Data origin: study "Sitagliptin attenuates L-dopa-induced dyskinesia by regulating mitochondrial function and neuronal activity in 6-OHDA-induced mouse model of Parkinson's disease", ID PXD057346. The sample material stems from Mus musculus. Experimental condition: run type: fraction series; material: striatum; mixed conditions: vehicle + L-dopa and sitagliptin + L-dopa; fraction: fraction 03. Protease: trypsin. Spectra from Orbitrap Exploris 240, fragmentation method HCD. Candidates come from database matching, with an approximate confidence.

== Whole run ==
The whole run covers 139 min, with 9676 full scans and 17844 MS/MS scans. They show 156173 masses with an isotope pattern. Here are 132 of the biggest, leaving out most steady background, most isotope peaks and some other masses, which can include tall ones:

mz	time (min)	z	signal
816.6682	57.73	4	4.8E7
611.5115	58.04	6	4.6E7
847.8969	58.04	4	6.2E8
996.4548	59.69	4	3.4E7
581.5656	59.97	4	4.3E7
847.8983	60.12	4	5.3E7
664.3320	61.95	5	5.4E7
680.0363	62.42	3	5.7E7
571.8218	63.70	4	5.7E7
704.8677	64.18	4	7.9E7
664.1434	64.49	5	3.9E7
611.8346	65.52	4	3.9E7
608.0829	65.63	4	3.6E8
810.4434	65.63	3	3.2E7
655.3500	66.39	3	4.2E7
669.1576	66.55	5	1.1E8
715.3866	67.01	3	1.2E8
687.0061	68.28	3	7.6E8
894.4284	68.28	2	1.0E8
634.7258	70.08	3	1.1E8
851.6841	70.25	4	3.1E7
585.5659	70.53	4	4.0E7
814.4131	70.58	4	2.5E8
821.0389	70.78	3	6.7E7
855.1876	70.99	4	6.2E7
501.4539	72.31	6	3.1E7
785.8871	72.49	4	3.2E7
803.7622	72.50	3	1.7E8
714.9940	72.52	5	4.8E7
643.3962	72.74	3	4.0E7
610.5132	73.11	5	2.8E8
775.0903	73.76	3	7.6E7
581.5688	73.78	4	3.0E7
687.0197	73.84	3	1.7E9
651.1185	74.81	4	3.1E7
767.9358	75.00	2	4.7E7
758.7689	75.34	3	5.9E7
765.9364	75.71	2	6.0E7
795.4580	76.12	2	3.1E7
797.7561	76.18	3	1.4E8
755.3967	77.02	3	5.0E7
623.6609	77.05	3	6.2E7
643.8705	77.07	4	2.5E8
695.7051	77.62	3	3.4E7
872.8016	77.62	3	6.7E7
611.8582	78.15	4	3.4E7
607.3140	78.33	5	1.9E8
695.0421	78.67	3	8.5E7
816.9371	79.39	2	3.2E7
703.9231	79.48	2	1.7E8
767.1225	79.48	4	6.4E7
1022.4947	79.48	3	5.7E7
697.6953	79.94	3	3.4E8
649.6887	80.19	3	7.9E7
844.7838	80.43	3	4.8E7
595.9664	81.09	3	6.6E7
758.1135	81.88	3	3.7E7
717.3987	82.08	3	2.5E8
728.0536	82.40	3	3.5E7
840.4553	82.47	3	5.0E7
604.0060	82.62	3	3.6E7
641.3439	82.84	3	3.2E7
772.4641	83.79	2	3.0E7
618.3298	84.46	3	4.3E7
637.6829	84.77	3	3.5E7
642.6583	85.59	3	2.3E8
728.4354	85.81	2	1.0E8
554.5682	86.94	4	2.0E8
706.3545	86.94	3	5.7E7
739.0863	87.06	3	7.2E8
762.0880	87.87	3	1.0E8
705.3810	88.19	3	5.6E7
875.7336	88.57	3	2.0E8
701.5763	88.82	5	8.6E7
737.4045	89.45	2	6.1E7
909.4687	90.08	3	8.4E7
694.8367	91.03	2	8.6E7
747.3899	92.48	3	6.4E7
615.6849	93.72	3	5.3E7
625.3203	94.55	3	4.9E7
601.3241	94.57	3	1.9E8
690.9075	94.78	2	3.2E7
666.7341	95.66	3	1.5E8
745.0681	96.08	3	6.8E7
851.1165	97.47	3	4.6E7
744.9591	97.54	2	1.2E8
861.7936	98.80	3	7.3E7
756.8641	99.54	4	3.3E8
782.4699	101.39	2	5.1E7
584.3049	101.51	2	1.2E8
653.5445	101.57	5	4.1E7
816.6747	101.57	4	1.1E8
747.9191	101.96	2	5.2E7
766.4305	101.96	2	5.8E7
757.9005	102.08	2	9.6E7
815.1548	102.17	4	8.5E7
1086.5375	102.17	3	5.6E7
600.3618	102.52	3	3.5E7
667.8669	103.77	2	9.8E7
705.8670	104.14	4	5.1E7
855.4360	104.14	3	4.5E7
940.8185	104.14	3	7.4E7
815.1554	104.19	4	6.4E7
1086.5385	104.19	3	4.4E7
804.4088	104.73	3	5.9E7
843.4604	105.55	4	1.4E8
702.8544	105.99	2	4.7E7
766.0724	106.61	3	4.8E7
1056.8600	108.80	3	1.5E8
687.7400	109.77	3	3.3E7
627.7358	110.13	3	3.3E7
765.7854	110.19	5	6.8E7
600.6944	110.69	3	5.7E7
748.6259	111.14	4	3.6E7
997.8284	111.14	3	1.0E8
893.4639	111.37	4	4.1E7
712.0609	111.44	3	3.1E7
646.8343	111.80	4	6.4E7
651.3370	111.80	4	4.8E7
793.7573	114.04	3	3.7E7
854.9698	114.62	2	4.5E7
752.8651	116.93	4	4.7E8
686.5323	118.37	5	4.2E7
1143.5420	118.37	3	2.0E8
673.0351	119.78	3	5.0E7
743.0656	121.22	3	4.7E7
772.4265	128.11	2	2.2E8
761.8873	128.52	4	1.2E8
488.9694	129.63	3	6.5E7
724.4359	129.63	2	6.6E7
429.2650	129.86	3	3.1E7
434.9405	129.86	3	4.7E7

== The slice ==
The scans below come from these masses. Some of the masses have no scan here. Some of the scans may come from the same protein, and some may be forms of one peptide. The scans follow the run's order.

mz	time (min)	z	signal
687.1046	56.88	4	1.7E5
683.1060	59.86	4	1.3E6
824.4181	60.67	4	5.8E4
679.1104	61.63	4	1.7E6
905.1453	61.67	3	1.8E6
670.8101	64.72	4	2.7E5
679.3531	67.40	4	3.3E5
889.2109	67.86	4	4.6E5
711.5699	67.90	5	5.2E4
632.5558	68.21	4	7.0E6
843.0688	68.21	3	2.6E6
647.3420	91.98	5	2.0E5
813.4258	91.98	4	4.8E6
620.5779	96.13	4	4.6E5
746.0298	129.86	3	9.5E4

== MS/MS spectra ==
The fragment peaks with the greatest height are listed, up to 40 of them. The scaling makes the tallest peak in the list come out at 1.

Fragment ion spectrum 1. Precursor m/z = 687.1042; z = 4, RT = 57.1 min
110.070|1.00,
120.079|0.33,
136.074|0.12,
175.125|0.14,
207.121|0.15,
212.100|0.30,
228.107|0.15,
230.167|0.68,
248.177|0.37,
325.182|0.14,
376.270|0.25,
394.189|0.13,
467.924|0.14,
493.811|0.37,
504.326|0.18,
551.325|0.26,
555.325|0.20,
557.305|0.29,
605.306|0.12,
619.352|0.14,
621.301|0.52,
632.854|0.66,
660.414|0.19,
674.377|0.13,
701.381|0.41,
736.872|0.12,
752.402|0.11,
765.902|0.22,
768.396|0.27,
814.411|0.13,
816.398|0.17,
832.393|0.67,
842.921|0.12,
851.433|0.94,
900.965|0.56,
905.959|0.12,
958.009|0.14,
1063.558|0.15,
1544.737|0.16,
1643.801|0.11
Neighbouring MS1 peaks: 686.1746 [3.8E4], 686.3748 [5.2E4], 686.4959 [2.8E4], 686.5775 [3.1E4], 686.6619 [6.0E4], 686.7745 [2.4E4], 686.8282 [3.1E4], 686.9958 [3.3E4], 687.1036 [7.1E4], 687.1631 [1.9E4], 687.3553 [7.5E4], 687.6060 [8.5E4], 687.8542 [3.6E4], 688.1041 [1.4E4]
Peak annotations: 110.070 = imm(H), 851.433 = y13(2+), 230.167 = cleaved tag, 832.393 = b5, 632.854 = y9(2+), 900.965 = y14(2+), 621.301 = b3, 701.381 = y10(2+), 493.811 = y7(2+), 212.100 = int PN, 551.325 = y8(2+), 376.270 = y1, 765.902 = y11(2+), 660.414 = y4, 504.326 = y2, 325.182 = int PNI, 467.924 = y10(3+), 814.411 = y12-NH3(2+), 136.074 = imm(Y), 842.921 = y13-NH3(2+)
Candidates, best first:
* [TMT6plex]-IM[Dioxidation]DPNIVGNEHYDVARGVQK[TMT6plex] (85%)

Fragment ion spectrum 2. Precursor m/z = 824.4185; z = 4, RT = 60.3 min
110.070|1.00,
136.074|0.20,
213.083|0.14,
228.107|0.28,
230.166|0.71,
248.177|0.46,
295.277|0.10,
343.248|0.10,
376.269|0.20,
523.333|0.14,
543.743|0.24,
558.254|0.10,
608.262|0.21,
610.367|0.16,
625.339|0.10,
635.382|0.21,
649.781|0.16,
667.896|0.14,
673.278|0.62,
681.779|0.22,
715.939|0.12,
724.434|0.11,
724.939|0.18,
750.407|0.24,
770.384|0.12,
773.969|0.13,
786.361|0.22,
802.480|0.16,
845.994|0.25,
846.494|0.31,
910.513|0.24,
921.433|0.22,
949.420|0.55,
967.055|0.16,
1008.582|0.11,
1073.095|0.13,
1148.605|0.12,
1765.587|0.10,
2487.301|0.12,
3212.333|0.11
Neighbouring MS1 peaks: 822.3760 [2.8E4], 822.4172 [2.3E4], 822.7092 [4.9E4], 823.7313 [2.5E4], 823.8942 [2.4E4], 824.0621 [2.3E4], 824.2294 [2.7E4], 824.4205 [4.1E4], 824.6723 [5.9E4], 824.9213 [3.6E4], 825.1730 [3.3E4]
Peak annotations: 110.070 = imm(H), 230.166 = cleaved tag, 673.278 = b6, 949.420 = b8, 846.494 = y12(2+) iso1, 845.994 = y12(2+), 910.513 = y13(2+), 543.743 = b9(2+), 750.407 = y5, 786.361 = b7, 921.433 = a8, 681.779 = b11(2+), 635.382 = y4, 608.262 = b10(2+), 136.074 = imm(Y), 376.269 = y1, 724.939 = y9(2+) iso1, 967.055 = y14(2+), 802.480 = y11(2+), 667.896 = y8(2+), 773.969 = y10(2+), 724.434 = y9(2+), 558.254 = b5
Candidates, best first:
* TREGNDLYHEM[Oxidation]IESGVINLK[TMT6plex]DATSK[TMT6plex] (99%)

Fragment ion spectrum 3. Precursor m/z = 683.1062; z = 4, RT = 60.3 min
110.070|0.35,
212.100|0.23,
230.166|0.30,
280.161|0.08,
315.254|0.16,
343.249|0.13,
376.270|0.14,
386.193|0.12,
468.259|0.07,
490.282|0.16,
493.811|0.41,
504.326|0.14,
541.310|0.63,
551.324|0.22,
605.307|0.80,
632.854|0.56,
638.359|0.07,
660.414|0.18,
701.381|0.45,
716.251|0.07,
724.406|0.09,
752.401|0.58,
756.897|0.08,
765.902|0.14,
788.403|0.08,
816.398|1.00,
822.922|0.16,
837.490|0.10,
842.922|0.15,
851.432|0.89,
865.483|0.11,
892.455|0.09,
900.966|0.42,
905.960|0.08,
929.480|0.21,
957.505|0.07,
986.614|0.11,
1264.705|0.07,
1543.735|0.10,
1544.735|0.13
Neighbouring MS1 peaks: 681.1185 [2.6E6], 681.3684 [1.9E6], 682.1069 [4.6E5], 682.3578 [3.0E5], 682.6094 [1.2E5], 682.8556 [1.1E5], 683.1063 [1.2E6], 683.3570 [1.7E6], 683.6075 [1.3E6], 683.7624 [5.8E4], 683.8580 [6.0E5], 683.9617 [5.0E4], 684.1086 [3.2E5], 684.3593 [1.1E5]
Compared with scan 1, this peptide measures about 15.99 Da lighter. The peaks in common include that scan's y4, y7(2+), y8(2+), y9(2+), y10(2+), y11(2+), y13(2+) and y14(2+). Shifted by that mass: that scan's b3 to 605.307, b5 to 816.398.
Peak annotations: 816.398 = b5, 851.432 = y13(2+), 605.307 = b3, 541.310 = b3-CH4SO, 752.401 = b5-CH4SO, 632.854 = y9(2+), 701.381 = y10(2+), 900.966 = y14(2+), 493.811 = y7(2+), 110.070 = imm(H), 230.166 = cleaved tag, 212.100 = int PN, 551.324 = y8(2+), 929.480 = b6, 660.414 = y4, 490.282 = b2, 315.254 = a1, 822.922 = y12(2+), 842.922 = y13-NH3(2+), 765.902 = y11(2+), 504.326 = y2, 376.270 = y1, 343.249 = b1, 986.614 = y7, 865.483 = b6-CH4SO, 892.455 = y14-NH3(2+), 756.897 = y11-H2O(2+), 788.403 = a5, 957.505 = y15(2+), 638.359 = b4-CH4SO, 1264.705 = y9
Candidates, best first:
* [TMT6plex]-IM[Oxidation]DPNIVGNEHYDVARGVQK[TMT6plex] (99%)

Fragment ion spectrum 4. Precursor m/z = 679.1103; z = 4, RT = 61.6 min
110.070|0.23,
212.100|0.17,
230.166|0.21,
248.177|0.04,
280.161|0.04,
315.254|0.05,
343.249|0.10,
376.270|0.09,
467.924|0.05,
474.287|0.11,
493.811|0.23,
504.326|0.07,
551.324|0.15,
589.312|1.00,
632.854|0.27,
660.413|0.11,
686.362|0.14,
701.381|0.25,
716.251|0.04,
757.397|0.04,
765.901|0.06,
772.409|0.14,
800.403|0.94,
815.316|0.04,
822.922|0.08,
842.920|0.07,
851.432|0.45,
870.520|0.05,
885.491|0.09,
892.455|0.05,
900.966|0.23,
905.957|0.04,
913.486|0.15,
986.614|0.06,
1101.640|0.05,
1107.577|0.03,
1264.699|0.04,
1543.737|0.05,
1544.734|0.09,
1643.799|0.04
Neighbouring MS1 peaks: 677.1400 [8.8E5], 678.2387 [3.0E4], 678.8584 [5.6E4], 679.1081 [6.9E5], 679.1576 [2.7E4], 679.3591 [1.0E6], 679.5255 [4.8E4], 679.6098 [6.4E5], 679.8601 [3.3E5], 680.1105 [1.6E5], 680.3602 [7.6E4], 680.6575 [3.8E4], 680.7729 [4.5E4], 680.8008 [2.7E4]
Relative to scan 3, the neutral mass is about 15.98 Da lighter. The peaks in common include that scan's y8(2+), y9, y9(2+), y10(2+), y11(2+), y12(2+), y13(2+) and y14(2+). Shifted by that mass: that scan's b2 to 474.287, b3 to 589.312, b5 to 800.403, b6 to 913.486.
Peak annotations: 589.312 = b3, 800.403 = b5, 851.432 = y13(2+), 632.854 = y9(2+), 701.381 = y10(2+), 110.070 = imm(H), 900.966 = y14(2+), 493.811 = y7(2+), 230.166 = cleaved tag, 212.100 = int PN, 913.486 = b6, 551.324 = y8(2+), 686.362 = b4, 772.409 = a5, 660.413 = y4, 474.287 = b2, 343.249 = b1, 885.491 = a6, 376.270 = y1, 822.922 = y12(2+), 842.920 = y13-NH3(2+), 504.326 = y2, 765.901 = y11(2+), 986.614 = y7, 315.254 = a1, 467.924 = y10(3+), 870.520 = y6-NH3, 892.455 = y14-NH3(2+), 1101.640 = y8, 1264.699 = y9
Candidates, best first:
* [TMT6plex]-IMDPNIVGNEHYDVARGVQK[TMT6plex] (99%)

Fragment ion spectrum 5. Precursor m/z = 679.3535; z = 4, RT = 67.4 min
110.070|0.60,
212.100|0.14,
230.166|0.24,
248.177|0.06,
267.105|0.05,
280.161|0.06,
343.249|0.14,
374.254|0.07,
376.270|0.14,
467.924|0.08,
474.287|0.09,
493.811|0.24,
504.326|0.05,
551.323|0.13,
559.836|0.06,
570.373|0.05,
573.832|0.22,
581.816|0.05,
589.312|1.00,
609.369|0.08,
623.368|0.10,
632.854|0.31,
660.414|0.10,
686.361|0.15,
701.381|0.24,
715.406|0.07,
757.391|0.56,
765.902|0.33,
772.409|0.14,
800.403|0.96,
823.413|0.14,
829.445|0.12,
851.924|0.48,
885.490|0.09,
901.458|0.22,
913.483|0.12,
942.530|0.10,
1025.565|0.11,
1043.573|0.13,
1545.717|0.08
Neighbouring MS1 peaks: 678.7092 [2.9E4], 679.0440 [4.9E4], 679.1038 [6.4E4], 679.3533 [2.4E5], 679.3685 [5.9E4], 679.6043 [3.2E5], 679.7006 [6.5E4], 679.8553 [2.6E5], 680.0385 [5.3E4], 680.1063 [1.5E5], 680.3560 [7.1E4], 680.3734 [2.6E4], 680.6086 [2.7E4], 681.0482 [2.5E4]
Relative to scan 4, the neutral mass is about 0.97 Da heavier. The peaks in common include that scan's y2, y4, y7(2+), y8(2+), y9(2+), y10(2+), y10(3+) and y11(2+). Shifted by that mass, divided by the ion's charge: that scan's y12(2+) to 823.413, y13(2+) to 851.924, y14(2+) to 901.458.
Peak annotations: 589.312 = b3, 800.403 = b5, 110.070 = imm(H), 757.391 = y11-NH3(2+), 851.924 = y13(2+), 765.902 = y11(2+), 632.854 = y9(2+), 701.381 = y10(2+), 493.811 = y7(2+), 230.166 = cleaved tag, 901.458 = y14(2+), 686.361 = b4, 343.249 = b1, 772.409 = a5, 376.270 = y1, 212.100 = int PN, 823.413 = y12(2+), 551.323 = y8(2+), 913.483 = b6, 660.414 = y4, 474.287 = b2, 885.490 = a6, 467.924 = y10(3+), 504.326 = y2, 267.105 = int EH
Candidates, best first:
* [TMT6plex]-IMDPNIVGN[Deamidated]EHYDVARGVQK[TMT6plex] (98%)

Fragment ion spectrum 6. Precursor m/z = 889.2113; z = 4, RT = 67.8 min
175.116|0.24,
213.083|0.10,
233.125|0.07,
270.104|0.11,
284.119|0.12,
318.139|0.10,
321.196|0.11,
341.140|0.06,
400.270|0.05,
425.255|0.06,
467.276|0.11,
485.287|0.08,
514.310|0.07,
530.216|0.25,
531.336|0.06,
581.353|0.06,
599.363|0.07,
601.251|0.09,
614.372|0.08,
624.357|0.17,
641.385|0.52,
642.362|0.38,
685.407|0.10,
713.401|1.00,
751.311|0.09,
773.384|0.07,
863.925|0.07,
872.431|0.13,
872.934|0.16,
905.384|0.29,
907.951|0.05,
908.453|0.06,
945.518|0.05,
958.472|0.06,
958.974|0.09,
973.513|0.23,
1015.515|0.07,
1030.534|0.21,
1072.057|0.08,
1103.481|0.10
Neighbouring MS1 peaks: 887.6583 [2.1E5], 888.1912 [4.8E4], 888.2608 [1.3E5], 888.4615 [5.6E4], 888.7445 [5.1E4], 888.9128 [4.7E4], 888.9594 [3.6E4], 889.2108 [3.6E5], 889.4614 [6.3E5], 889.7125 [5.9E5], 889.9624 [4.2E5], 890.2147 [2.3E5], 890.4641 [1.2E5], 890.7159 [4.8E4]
Peak annotations: 713.401 = b6, 641.385 = y5, 642.362 = b5, 530.216 = int PYGPD, 175.116 = y1, 973.513 = b8, 1030.534 = b9, 624.357 = b5-H2O, 872.934 = y17(2+) iso1, 872.431 = y17(2+), 284.119 = int PDA, 270.104 = int GPD, 467.276 = int PGRR, 321.196 = y5(2+), 213.083 = int PD, 318.139 = int PYG, 685.407 = a6, 958.974 = y19(2+) iso1, 601.251 = int PYGPDA, 614.372 = a5, 514.310 = b4, 863.925 = y17-NH3(2+), 773.384 = y15(2+), 341.140 = int GPDA, 958.472 = y19(2+), 908.453 = y18(2+) iso1, 907.951 = y18(2+), 945.518 = a8, 400.270 = b2
Candidates, best first:
* [TMT6plex]-VAGGQAPYGPDAVLLTAPTPGPGPGPTEDPGRRR (90%)

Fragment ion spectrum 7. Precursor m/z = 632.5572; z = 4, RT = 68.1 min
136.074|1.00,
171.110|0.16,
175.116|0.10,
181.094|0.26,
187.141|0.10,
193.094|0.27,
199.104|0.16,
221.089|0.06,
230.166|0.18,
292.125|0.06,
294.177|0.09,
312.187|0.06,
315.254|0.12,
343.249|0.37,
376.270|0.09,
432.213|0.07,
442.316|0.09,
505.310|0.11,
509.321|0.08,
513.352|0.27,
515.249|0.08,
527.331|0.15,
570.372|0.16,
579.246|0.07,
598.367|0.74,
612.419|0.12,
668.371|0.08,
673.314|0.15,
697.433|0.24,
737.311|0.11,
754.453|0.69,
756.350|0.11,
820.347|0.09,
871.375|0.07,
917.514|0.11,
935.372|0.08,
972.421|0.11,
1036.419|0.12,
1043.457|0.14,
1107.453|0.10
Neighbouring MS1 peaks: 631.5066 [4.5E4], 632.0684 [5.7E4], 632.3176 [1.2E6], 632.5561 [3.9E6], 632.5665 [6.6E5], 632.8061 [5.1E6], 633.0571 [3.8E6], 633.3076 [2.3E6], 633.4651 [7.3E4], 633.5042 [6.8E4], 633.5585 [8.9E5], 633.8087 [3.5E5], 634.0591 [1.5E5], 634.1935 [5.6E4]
Peak annotations: 136.074 = imm(Y), 598.367 = b4, 754.453 = b6, 343.249 = b1, 193.094 = int GY-CO, 181.094 = int PT-H2O, 697.433 = b5, 230.166 = cleaved tag, 171.110 = int AV, 570.372 = a4, 199.104 = int PT, 673.314 = y6-CH4SO, 527.331 = b3, 315.254 = a1, 1036.419 = y9-CH4SO, 917.514 = b7, 737.311 = y6, 1107.453 = y10-CH4SO, 175.116 = y1, 820.347 = y7-CH4SO, 294.177 = int PTL-H2O, 509.321 = b3-H2O, 515.249 = y4-CH4SO, 935.372 = y8-CH4SO, 432.213 = y3, 579.246 = y4, 312.187 = int PTL, 292.125 = int YQ, 221.089 = int GY
Candidates, best first:
* [TMT6plex]-IPSAVGYQPTLATDM[Oxidation]GTM[Oxidation]QER (99%)

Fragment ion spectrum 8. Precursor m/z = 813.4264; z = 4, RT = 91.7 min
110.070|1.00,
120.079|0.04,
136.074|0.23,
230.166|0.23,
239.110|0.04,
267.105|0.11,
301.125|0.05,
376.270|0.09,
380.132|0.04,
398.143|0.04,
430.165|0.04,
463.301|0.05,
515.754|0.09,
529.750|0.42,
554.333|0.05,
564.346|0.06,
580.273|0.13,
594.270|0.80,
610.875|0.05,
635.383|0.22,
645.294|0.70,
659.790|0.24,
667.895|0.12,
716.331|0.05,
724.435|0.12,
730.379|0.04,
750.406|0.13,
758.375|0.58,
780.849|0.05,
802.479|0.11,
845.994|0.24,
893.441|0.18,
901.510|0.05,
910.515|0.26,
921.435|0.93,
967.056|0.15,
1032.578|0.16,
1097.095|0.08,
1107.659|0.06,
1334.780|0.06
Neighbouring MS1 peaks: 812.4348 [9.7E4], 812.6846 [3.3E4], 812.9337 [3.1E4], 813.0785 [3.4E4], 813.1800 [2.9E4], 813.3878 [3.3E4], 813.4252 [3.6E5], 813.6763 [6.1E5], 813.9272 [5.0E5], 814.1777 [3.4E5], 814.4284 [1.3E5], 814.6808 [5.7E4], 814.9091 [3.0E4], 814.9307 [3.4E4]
Against scan 2, the neutral mass is about 43.97 Da lighter. Recurring here: scan 2's y4, y5, y8(2+), y9(2+), y11(2+), y12(2+), y13(2+) and y14(2+). Shifted by that mass, divided by the ion's charge: that scan's b11(2+) to 659.790 (b9(2+) here).
Peak annotations: 110.070 = imm(H), 921.435 = b6, 594.270 = b8(2+), 645.294 = b4, 758.375 = b5, 529.750 = b7(2+), 910.515 = y13(2+), 659.790 = b9(2+), 845.994 = y12(2+), 136.074 = imm(Y), 230.166 = cleaved tag, 635.383 = y4, 893.441 = a6, 1032.578 = y15(2+), 967.056 = y14(2+), 750.406 = y5, 724.435 = y9(2+), 667.895 = y8(2+), 802.479 = y11(2+), 267.105 = int HE, 376.270 = y1, 1097.095 = y16(2+), 1334.780 = y8, 1107.659 = y6, 564.346 = y3, 554.333 = y6(2+), 463.301 = y2, 301.125 = int YH, 780.849 = b11(2+), 610.875 = y7(2+), 716.331 = b10(2+), 901.510 = y13-H2O(2+), 239.110 = int HE-CO, 380.132 = int HEM-H2O, 430.165 = int YHE, 398.143 = int HEM, 730.379 = a5
Candidates, best first:
* [TMT6plex]-EGNDLYHEMIESGVINLK[TMT6plex]DATSK[TMT6plex] (99%)

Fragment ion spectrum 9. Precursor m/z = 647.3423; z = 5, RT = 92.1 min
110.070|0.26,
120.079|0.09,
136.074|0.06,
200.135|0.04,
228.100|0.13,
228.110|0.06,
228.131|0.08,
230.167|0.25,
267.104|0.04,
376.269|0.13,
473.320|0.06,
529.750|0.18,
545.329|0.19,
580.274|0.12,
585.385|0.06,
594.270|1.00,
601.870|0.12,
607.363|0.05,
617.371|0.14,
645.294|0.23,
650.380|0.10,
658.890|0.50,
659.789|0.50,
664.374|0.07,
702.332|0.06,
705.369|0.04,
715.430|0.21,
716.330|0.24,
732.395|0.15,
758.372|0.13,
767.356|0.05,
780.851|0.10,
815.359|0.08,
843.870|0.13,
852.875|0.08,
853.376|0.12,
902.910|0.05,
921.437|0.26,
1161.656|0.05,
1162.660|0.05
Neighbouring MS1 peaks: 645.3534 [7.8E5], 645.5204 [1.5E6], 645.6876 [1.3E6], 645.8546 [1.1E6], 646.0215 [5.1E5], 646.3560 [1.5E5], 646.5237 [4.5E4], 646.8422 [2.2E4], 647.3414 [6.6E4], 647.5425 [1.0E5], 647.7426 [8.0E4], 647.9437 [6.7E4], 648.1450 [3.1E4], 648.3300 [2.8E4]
Peak annotations: 594.270 = b8(2+), 658.890 = y8(2+), 659.789 = b9(2+), 110.070 = imm(H), 921.437 = b6, 230.167 = cleaved tag, 716.330 = b10(2+), 645.294 = b4, 715.430 = y9(2+), 545.329 = y6(2+), 529.750 = b7(2+), 732.395 = y5, 617.371 = y4, 758.372 = b5, 376.269 = y1, 843.870 = b13-H2O(2+), 601.870 = y7(2+), 853.376 = b13(2+) iso1, 650.380 = y8-NH3(2+), 780.851 = b11(2+), 815.359 = b12-H2O(2+), 852.875 = b13(2+), 228.131 = int IN, 136.074 = imm(Y), 585.385 = int NLK[TMT6plex], 267.104 = int HE, 200.135 = int IN-CO
Candidates, best first:
* [TMT6plex]-EGNDLYHEMIESGVINLK[TMT6plex]DATS[Dehydrated]K[TMT6plex] (45%)
* [TMT6plex]-EGNDLYHEMIESGVINLK[TMT6plex]DAT[Dehydrated]SK[TMT6plex] (45%)

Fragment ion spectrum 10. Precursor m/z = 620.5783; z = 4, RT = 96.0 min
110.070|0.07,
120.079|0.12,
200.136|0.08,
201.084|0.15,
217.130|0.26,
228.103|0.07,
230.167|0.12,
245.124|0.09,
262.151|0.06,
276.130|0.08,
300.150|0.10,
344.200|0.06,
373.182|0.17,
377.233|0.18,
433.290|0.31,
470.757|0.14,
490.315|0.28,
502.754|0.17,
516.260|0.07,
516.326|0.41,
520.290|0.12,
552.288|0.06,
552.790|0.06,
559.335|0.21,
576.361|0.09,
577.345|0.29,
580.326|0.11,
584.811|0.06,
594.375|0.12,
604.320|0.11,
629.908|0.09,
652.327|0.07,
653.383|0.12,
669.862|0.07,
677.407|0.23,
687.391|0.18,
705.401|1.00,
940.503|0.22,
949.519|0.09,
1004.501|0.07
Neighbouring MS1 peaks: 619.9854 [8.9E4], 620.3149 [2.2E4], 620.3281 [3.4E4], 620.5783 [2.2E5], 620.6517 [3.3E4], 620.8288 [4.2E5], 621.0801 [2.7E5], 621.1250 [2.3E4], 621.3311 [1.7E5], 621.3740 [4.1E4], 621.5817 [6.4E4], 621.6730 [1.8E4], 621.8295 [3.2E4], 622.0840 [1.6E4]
Peak annotations: 705.401 = b4, 516.326 = y3-CH4SO, 433.290 = y2, 577.345 = b3, 490.315 = b2, 217.130 = int PF-CO, 677.407 = a4, 940.503 = y7-CH4SO, 559.335 = b3-H2O, 687.391 = b4-H2O, 377.233 = b1, 502.754 = y7(2+), 373.182 = int QPF, 201.084 = int AE, 470.757 = y7-CH4SO(2+), 230.167 = cleaved tag, 653.383 = y4-CH4SO, 120.079 = imm(F), 520.290 = y8-CH4SO(2+), 580.326 = y3, 300.150 = int VAE, 949.519 = b6, 245.124 = int PF, 276.130 = int FQ, 1004.501 = y7, 652.327 = y10(2+), 110.070 = imm(H), 552.790 = y8(2+) iso1, 552.288 = y8(2+)
Candidates, best first:
* [TMT6plex]-FLSQPFQVAEVFT[Dehydrated]GHM[Oxidation]GK[TMT6plex] (85%)

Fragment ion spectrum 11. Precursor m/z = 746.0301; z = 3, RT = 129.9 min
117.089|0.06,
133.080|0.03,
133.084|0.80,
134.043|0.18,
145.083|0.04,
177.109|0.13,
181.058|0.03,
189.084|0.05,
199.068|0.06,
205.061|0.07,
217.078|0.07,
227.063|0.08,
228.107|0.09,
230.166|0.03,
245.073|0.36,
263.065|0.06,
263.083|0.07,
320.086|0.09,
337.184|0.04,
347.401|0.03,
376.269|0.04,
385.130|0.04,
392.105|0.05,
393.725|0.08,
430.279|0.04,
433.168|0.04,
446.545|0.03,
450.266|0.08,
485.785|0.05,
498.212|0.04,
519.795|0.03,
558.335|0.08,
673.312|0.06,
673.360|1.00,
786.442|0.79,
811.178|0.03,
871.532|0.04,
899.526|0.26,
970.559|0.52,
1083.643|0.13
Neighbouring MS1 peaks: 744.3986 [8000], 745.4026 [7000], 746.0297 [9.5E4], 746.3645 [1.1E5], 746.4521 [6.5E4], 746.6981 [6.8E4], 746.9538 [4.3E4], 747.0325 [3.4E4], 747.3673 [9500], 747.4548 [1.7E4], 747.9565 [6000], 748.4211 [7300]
Peak annotations: 673.360 = b4, 786.442 = b5, 970.559 = b7, 245.073 = y2-H2O, 899.526 = b6, 134.043 = y1, 1083.643 = b8, 320.086 = int GM[Oxidation]D, 558.335 = b3, 205.061 = int GM[Oxidation], 217.078 = int SE, 263.083 = y2, 199.068 = int SE-H2O, 263.065 = int M[Oxidation]D, 189.084 = int SE-CO, 392.105 = int M[Oxidation]DE, 871.532 = a6, 430.279 = b2, 433.168 = int LGM[Oxidation]D, 230.166 = cleaved tag
Candidates, best first:
* [TMT6plex]-SLQDIIAILGM[Oxidation]DELSEED (99%)

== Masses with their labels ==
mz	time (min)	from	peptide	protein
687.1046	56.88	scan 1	[TMT6plex]-IM[Dioxidation]DPNIVGNEHYDVARGVQK[TMT6plex]	Atp5f1b
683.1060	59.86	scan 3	[TMT6plex]-IM[Oxidation]DPNIVGNEHYDVARGVQK[TMT6plex]	Atp5f1b
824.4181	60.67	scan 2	TREGNDLYHEM[Oxidation]IESGVINLK[TMT6plex]DATSK[TMT6plex]	Atp5f1b
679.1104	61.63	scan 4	[TMT6plex]-IMDPNIVGNEHYDVARGVQK[TMT6plex]	Atp5f1b
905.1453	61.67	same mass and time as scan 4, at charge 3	[TMT6plex]-IMDPNIVGNEHYDVARGVQK[TMT6plex]	Atp5f1b
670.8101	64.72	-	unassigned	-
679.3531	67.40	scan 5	[TMT6plex]-IMDPNIVGN[Deamidated]EHYDVARGVQK[TMT6plex]	Atp5f1b
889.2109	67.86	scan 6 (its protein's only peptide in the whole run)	[TMT6plex]-VAGGQAPYGPDAVLLTAPTPGPGPGPTEDPGRRR	Rgs6 (rests on one peptide)
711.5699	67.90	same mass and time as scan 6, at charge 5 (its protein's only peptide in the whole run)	[TMT6plex]-VAGGQAPYGPDAVLLTAPTPGPGPGPTEDPGRRR	Rgs6 (rests on one peptide)
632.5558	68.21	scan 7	[TMT6plex]-IPSAVGYQPTLATDM[Oxidation]GTM[Oxidation]QER	Atp5f1b
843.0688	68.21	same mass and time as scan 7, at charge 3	[TMT6plex]-IPSAVGYQPTLATDM[Oxidation]GTM[Oxidation]QER	Atp5f1b
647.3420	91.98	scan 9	[TMT6plex]-EGNDLYHEMIESGVINLK[TMT6plex]DATS[Dehydrated]K[TMT6plex] (site uncertain)	Atp5f1b
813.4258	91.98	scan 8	[TMT6plex]-EGNDLYHEMIESGVINLK[TMT6plex]DATSK[TMT6plex]	Atp5f1b
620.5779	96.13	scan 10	[TMT6plex]-FLSQPFQVAEVFT[Dehydrated]GHM[Oxidation]GK[TMT6plex]	Atp5f1b
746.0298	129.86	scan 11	[TMT6plex]-SLQDIIAILGM[Oxidation]DELSEED	Atp5f1b

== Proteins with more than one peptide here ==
- Scans 1, 2, 3, 4, 5, 7, 8, 9, 10 and 11: 6 peptides of ATP synthase F(1) complex catalytic subunit beta, mitochondrial (Atp5f1b, P56480). These scans cover residues 240-264, 325-345, 407-426, 433-450 and 463-480 of its 529 residues.